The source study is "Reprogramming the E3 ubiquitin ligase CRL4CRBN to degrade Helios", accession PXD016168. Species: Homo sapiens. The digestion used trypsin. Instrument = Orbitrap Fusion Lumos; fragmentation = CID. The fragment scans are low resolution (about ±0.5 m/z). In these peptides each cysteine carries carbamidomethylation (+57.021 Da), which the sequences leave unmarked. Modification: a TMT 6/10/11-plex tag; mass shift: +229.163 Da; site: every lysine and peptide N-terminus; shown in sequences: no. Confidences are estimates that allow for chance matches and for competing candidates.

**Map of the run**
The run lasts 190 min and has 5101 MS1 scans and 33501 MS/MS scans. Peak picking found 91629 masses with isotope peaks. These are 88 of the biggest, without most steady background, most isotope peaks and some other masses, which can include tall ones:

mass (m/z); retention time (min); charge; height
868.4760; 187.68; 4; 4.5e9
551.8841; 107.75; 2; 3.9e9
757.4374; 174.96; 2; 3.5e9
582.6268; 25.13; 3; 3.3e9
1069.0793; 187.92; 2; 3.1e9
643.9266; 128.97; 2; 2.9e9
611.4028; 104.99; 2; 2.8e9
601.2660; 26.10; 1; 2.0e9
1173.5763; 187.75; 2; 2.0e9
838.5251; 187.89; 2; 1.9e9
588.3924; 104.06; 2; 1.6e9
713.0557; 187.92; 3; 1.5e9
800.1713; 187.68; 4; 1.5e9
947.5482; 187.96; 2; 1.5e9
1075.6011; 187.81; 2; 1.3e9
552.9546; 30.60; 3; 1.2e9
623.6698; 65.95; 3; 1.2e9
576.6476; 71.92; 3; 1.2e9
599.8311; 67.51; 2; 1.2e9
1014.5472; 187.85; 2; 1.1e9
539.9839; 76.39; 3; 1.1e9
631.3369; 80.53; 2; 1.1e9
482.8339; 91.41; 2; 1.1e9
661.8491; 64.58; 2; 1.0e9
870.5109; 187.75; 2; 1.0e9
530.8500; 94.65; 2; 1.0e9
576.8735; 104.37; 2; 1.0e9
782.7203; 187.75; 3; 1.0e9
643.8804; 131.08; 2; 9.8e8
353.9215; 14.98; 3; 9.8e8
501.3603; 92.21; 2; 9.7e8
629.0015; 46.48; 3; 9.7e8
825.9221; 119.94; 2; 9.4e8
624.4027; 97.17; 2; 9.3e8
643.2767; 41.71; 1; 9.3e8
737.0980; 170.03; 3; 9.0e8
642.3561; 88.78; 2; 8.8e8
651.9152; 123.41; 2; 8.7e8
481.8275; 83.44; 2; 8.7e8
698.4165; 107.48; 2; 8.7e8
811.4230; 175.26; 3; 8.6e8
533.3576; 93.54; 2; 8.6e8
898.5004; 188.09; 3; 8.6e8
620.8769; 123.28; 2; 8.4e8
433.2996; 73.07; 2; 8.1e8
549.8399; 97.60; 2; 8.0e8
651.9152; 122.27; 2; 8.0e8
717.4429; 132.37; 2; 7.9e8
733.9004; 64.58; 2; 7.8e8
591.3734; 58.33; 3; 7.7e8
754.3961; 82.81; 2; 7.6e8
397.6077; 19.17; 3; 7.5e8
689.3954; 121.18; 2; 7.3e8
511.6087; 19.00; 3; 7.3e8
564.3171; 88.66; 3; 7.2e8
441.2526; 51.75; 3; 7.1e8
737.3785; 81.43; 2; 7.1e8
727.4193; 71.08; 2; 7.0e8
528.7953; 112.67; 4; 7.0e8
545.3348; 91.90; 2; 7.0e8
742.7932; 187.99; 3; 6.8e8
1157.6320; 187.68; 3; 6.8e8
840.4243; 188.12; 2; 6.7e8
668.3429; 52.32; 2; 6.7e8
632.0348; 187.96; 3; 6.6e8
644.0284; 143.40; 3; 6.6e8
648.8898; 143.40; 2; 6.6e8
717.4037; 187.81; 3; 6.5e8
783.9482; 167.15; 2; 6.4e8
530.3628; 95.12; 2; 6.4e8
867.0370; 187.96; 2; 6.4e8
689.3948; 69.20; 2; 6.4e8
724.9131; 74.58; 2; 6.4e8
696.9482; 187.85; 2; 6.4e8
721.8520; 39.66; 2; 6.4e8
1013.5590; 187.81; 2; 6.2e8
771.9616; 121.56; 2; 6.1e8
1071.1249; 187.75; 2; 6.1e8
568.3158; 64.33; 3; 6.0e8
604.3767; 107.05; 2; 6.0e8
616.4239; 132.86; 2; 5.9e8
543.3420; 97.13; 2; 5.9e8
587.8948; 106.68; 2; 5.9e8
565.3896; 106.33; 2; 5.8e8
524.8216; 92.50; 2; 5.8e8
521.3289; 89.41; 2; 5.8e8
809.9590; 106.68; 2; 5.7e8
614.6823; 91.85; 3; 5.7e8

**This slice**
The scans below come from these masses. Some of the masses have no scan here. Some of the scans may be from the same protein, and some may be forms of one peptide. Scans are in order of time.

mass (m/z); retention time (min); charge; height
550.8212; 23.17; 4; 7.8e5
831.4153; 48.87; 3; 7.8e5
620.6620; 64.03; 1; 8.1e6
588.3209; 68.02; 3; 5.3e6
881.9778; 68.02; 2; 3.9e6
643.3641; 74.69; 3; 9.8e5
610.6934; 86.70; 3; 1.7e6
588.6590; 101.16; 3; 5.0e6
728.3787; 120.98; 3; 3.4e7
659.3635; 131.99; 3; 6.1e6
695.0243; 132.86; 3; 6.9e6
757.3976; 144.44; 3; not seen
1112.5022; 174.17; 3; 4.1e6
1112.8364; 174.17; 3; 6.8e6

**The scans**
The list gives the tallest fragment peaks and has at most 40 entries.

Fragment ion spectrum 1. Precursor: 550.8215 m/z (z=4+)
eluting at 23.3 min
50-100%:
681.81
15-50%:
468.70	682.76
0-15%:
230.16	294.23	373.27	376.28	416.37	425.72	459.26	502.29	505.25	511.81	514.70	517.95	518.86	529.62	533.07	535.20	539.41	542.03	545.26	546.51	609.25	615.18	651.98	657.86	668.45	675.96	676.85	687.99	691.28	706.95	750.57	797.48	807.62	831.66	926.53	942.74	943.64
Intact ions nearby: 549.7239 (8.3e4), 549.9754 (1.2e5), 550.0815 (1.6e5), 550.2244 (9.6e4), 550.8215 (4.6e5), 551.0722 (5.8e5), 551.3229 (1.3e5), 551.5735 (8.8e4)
Peak annotations:
- 376.28: y(1) +K
- 539.41: y(2) +Y
- 668.45: y(3) +E
- 797.48: y(4) +E
- 926.53: y(5) +E
- 706.95: y(7)^2 +KE
- 750.57: y(8)^2 +S
- 807.62: y(9)^2 +N
- 294.23: b(1)^2 +K
- 425.72: b(5)^3
- 468.70: b(6)^3 +E
- 511.81: b(7)^3 +E
- 831.66: b(8)^2 +E
Peptide: KNSKEEEEYK
Match probability: 0.99
Also possible: none
Source protein: Formin-binding protein 1 (FNBP1, Q96RU3)

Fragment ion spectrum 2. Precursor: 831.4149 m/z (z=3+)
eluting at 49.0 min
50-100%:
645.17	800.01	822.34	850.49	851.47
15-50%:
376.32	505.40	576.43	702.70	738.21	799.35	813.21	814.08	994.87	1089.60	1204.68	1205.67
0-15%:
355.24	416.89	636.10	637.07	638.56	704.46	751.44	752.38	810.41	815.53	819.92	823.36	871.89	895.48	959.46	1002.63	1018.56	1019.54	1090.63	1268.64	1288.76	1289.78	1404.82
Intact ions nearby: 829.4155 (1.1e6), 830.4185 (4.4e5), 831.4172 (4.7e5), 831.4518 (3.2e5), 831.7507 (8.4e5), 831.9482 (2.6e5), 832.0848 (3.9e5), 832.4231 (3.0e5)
Peak annotations:
- 376.32: y(1) +K
- 505.40: y(2) +E
- 576.43: y(3) +A
- 704.46: y(4) +Q
- 416.89: y(5)^2 +Q
- 1288.76: y(10)
- 645.17: y(10)^2
- 702.70: y(11)^2 +D
- 738.21: y(12)^2 +A
- 871.89: y(15)^2 +VPA
- 751.44: b(4)
- 850.49: b(5) +V
- 1018.56: b(7) +PA
- 1089.60: b(8) +A
- 1204.68: b(9) +D
- 994.87: b(17)^2
- 815.53: y(5)-17
- 636.10: y(10)-18^2
- 813.21: y(14)-18^2
- 851.47: b(5) M+1
- 1090.63: b(8) M+1
- 1289.78: y(10) M+1
Peptide: DYENVPAADPSGSQQQAEK
Match probability: 0.99
Also possible: none
Source protein: Lymphocyte transmembrane adapter 1 (LAX1, Q8IWV1)

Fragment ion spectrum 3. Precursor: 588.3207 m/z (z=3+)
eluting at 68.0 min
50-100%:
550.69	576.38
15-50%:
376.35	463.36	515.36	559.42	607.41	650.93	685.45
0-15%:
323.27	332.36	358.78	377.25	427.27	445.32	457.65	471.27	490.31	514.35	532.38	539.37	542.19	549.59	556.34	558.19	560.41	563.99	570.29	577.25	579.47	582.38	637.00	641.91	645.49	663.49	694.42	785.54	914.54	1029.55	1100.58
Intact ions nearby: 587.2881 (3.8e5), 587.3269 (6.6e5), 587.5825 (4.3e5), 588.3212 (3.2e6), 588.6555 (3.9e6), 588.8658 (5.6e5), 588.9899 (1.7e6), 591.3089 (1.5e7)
Peak annotations:
- 376.35: y(1) +K
- 463.36: y(2) +S
- 663.49: y(4) +LS
- 559.42: b(3) +TEV
- 785.54: b(5) +PE
- 914.54: b(6) +E
- 1029.55: b(7) +D
- 515.36: b(7)^2
- 1100.58: b(8) +A
- 550.69: b(8)^2
- 607.41: b(9)^2 +L
- 650.93: b(10)^2 +S
- 694.42: b(11)^2 +S
- 532.38: y(3)-18
- 645.49: y(4)-18
- 641.91: b(10)-18^2
- 685.45: b(11)-18^2
- 582.38: parent-18^3
- 377.25: y(1) M+1
- 560.41: b(3) M+1
Peptide: TEVPEEDALSSK
Match probability: 0.99
Also possible: none
Source protein: Tetratricopeptide repeat protein 14 (TTC14, Q96N46)

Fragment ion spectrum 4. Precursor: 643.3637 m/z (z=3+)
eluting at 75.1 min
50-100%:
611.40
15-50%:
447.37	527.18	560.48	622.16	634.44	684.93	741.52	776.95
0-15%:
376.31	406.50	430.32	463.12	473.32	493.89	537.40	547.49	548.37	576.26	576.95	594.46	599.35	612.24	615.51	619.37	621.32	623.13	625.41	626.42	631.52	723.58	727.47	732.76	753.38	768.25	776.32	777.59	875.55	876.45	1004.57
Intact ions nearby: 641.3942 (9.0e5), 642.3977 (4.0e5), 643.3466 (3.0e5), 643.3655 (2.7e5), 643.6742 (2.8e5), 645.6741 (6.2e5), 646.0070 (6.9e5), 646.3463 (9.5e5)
Peak annotations:
- 376.31: y(1) +K
- 447.37: y(2) +A
- 560.48: y(3) +L
- 723.58: y(4) +Y
- 463.12: y(6)^2 +SN
- 1004.57: b(8)
- 684.93: b(11)^2 +SNY
- 776.95: b(13)^2 +LA
- 493.89: b(8)-18^2
- 537.40: b(9)-18^2
- 594.46: b(10)-18^2
Peptide: TVPSTTTSSNYLAK
Match probability: 0.99
Also possible: none
Source protein: Ubinuclein-2 (UBN2, Q6ZU65)

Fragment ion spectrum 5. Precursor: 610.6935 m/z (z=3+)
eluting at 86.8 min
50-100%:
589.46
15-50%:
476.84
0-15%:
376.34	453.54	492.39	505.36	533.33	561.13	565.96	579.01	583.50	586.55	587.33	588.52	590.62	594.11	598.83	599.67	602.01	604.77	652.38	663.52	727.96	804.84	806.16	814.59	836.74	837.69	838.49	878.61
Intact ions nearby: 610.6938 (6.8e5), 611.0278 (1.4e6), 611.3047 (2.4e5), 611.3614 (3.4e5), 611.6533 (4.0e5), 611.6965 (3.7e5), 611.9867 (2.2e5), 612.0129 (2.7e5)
Peak annotations:
- 376.34: y(1) +K
- 878.61: y(5)
- 476.84: b(4)^2
- 533.33: b(5)^2 +I
- 589.46: b(6)^2 +L
- 604.77: parent-18^3
Peptide: SKYDILM[Oxidation]EK
Match probability: 0.99
Also possible: none
Source protein: General transcription factor 3C polypeptide 1 (GTF3C1, Q12789)

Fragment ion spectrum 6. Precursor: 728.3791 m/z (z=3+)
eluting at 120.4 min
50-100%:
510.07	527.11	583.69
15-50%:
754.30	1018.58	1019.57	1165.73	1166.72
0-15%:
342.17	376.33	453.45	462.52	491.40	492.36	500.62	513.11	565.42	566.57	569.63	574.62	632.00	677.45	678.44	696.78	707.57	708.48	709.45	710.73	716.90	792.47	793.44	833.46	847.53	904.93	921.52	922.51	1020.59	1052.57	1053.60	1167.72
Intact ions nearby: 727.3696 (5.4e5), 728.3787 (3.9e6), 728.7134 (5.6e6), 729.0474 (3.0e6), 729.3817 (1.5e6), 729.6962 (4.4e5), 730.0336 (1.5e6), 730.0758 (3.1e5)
Peak annotations:
- 376.33: y(1) +K
- 491.40: y(2) +D
- 677.45: y(3) +W
- 792.47: y(4) +D
- 921.52: y(5) +E
- 1018.58: y(6) +P
- 510.07: y(6)^2
- 566.57: y(7)^2 +L
- 708.48: b(4)
- 462.52: b(6)^2 +SQ
- 1052.57: b(7) +E
- 527.11: b(7)^2
- 1165.73: b(8) +L
- 583.69: b(8)^2
- 632.00: b(9)^2 +P
- 696.78: b(10)^2 +E
- 754.30: b(11)^2 +D
- 904.93: b(13)^2 +WD
- 492.36: y(2) M+1
- 678.44: y(3) M+1
- 709.45: b(4) M+1
- 793.44: y(4) M+1
Peptide: PHLMSQELPEDWDK
Match probability: 0.99
Also possible: none
Source protein: Protein disulfide-isomerase (P4HB, P07237)

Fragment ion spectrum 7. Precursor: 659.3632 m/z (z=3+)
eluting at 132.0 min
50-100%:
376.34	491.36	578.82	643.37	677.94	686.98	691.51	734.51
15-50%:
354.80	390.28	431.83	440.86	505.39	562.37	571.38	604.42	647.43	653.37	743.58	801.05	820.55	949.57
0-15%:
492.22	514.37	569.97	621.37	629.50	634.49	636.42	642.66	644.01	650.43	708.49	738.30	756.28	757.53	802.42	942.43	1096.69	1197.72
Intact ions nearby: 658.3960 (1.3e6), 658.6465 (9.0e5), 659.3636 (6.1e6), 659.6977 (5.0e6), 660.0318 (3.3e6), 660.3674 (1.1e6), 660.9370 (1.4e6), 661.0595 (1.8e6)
Peak annotations:
- 376.34: y(1) +K
- 491.36: y(2) +D
- 604.42: y(3) +L
- 691.51: y(4) +S
- 820.55: y(5) +E
- 949.57: y(6) +E
- 1096.69: y(7) +F
- 1197.72: y(8) +T
- 571.38: b(3) +DIL
- 708.49: b(4) +H
- 354.80: b(4)^2
- 390.28: b(5)^2 +A
- 440.86: b(6)^2 +T
- 514.37: b(7)^2 +F
- 578.82: b(8)^2 +E
- 643.37: b(9)^2 +E
- 686.98: b(10)^2 +S
- 743.58: b(11)^2 +L
- 801.05: b(12)^2 +D
- 802.42: y(5)-18
- 431.83: b(6)-18^2
- 505.39: b(7)-18^2
- 569.97: b(8)-18^2
- 634.49: b(9)-18^2
- 677.94: b(10)-18^2
- 734.51: b(11)-18^2
- 653.37: parent-18^3
- 492.22: y(2) M+1
Peptide: DILHATFEESLDK
Match probability: 0.99
Also possible: none
Source protein: General transcription factor 3C polypeptide 1 (GTF3C1, Q12789)

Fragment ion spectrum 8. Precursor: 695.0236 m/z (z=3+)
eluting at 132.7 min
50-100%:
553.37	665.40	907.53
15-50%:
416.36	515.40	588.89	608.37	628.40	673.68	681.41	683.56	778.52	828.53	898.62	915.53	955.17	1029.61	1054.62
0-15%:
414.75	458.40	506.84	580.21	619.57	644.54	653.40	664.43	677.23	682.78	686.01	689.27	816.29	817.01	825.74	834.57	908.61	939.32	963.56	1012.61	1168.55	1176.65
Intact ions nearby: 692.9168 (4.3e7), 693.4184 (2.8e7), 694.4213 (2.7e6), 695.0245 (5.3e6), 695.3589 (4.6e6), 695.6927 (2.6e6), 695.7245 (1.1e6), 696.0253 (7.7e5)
Peak annotations:
- 416.36: y(3) +QLR
- 553.37: y(4) +H
- 681.41: y(5) +Q
- 828.53: y(6) +F
- 414.75: y(6)^2
- 915.53: y(7) +S
- 458.40: y(7)^2
- 1029.61: y(8) +N
- 515.40: y(8)^2
- 1176.65: y(9) +F
- 588.89: y(9)^2
- 653.40: y(10)^2 +E
- 608.37: b(4)
- 665.40: b(5) +G
- 778.52: b(6) +L
- 907.53: b(7) +E
- 1054.62: b(8) +F
- 1168.55: b(9) +N
- 628.40: b(10)^2 +S
- 834.57: b(13)^2 +FQH
- 898.62: b(14)^2 +Q
- 955.17: b(15)^2 +L
- 664.43: y(5)-17
- 644.54: y(10)-18^2
- 619.57: b(10)-18^2
- 689.27: parent-18^3
- 908.61: b(7) M+1
Peptide: SSGFGLEFNSFQHQLR
Match probability: 0.99
Also possible: none
Source protein: Activating signal cointegrator 1 (TRIP4, Q15650)

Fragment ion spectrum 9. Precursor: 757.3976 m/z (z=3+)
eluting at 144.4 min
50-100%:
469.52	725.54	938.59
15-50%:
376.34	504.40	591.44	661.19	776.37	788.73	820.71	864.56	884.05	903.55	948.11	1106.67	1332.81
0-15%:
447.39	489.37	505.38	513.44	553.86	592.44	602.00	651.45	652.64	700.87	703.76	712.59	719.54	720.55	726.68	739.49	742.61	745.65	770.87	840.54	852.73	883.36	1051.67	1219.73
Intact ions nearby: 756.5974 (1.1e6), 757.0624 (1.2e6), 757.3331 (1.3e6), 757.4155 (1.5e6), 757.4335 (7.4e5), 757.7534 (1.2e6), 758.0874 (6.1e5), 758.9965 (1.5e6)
Peak annotations: nothing assigned
Peptide: none found

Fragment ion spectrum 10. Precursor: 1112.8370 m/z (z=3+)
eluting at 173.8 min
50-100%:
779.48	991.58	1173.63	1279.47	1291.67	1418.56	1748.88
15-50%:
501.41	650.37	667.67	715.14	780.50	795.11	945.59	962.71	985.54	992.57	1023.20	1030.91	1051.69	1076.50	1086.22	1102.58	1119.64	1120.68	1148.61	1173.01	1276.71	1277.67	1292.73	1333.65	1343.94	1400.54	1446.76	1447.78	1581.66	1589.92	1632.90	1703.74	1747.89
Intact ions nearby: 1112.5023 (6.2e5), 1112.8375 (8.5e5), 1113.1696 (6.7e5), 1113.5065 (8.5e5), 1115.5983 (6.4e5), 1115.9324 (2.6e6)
Peak annotations:
- 650.37: y(5)
- 779.48: y(6) +E
- 991.58: y(8) +PD
- 1119.64: y(9) +Q
- 1291.67: y(11) +GD
- 715.14: y(12)^2 +H
- 795.11: y(13)^2 +C
- 1703.74: y(14) +D
- 1030.91: y(17)^2 +GLW
- 1418.56: y(23)^2
- 501.41: b(3) +GVD
- 985.54: b(7)
- 1148.61: b(8) +Y
- 1276.71: b(9) +Q
- 1333.65: b(10) +G
- 1446.76: b(11) +L
- 1632.90: b(12) +W
- 1747.89: b(13) +D
- 1023.20: b(15)^2 +CH
- 1051.69: b(16)^2 +G
- 1173.01: b(18)^2 +DQ
- 1279.47: b(20)^2 +PD
- 1343.94: b(21)^2 +E
- 1400.54: b(22)^2 +L
- 1581.66: b(25)^2 +SFQ
- 1102.58: y(9)-17
- 945.59: y(15)^2 or b(14)-18^2
- 780.50: y(6) M+1
- 992.57: y(8) M+1
- 1277.67: b(9) M+1
- 1292.73: y(11) M+1
- 1447.78: b(11) M+1
Peptide: GVDYASYYQGLWDCHGDQPDELSFQR picked at isotope +1
Match probability: 0.95
Also possible: GVDYASYYQGLWDCHGDQ[Deamidated]PDELSFQR (0.05)
Source protein: Src kinase-associated phosphoprotein 1 (SKAP1, Q86WV1)

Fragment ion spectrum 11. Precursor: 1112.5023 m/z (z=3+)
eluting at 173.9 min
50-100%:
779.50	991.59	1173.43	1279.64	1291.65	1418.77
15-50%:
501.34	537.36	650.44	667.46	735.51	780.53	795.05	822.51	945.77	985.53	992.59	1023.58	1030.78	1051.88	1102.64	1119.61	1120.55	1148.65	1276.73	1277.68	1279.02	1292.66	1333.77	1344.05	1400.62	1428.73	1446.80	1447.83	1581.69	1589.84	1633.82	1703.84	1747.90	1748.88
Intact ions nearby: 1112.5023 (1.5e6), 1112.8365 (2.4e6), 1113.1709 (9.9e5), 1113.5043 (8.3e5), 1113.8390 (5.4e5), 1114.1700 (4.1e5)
Peak annotations:
- 537.36: y(4)
- 650.44: y(5) +L
- 779.50: y(6) +E
- 991.59: y(8) +PD
- 1119.61: y(9) +Q
- 1291.65: y(11) +GD
- 1428.73: y(12) +H
- 795.05: y(13)^2 +C
- 1703.84: y(14) +D
- 1030.78: y(17)^2 +GLW
- 501.34: b(3) +GVD
- 735.51: b(5) +YA
- 822.51: b(6) +S
- 985.53: b(7) +Y
- 1148.65: b(8) +Y
- 1276.73: b(9) +Q
- 1333.77: b(10) +G
- 667.46: b(10)^2
- 1446.80: b(11) +L
- 1747.90: b(13) +WD
- 1051.88: b(16)^2 +CHG
- 1173.43: b(18)^2 +DQ
- 1279.02: b(20)^2 +PD
- 1344.05: b(21)^2 +E
- 1581.69: b(25)^2
- 1102.64: y(9)-17
- 780.53: y(6) M+1
- 992.59: y(8) M+1
- 1120.55: y(9) M+1
- 1277.68: b(9) M+1
- 1292.66: y(11) M+1
- 1447.83: b(11) M+1
- 1748.88: b(13) M+1
Peptide: GVDYASYYQGLWDCHGDQPDELSFQR
Match probability: 0.99
Also possible: none
Source protein: Src kinase-associated phosphoprotein 1 (SKAP1, Q86WV1)

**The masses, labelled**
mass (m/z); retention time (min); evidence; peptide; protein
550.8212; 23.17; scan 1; KNSKEEEEYK; FNBP1
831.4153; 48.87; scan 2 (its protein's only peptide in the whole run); DYENVPAADPSGSQQQAEK; LAX1 (rests on one peptide)
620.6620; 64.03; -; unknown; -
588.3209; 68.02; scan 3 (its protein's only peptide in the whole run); TEVPEEDALSSK; TTC14 (rests on one peptide)
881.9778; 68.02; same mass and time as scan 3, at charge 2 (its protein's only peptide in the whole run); TEVPEEDALSSK; TTC14 (rests on one peptide)
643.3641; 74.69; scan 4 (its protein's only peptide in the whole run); TVPSTTTSSNYLAK; UBN2 (rests on one peptide)
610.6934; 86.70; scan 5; SKYDILM[Oxidation]EK; GTF3C1
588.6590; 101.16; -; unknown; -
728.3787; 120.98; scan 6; PHLMSQELPEDWDK; P4HB
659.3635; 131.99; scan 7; DILHATFEESLDK; GTF3C1
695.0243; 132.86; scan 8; SSGFGLEFNSFQHQLR; TRIP4
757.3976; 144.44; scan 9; unknown; -
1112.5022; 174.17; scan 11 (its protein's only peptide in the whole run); GVDYASYYQGLWDCHGDQPDELSFQR; SKAP1 (rests on one peptide)
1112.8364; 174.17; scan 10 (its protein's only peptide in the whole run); GVDYASYYQGLWDCHGDQPDELSFQR picked at isotope +1; SKAP1 (rests on one peptide)

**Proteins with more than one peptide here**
- Scans 5 and 7: 2 peptides of General transcription factor 3C polypeptide 1 (GTF3C1, Q12789). These scans cover residues 253-261 and 1299-1311 of its 2109 residues.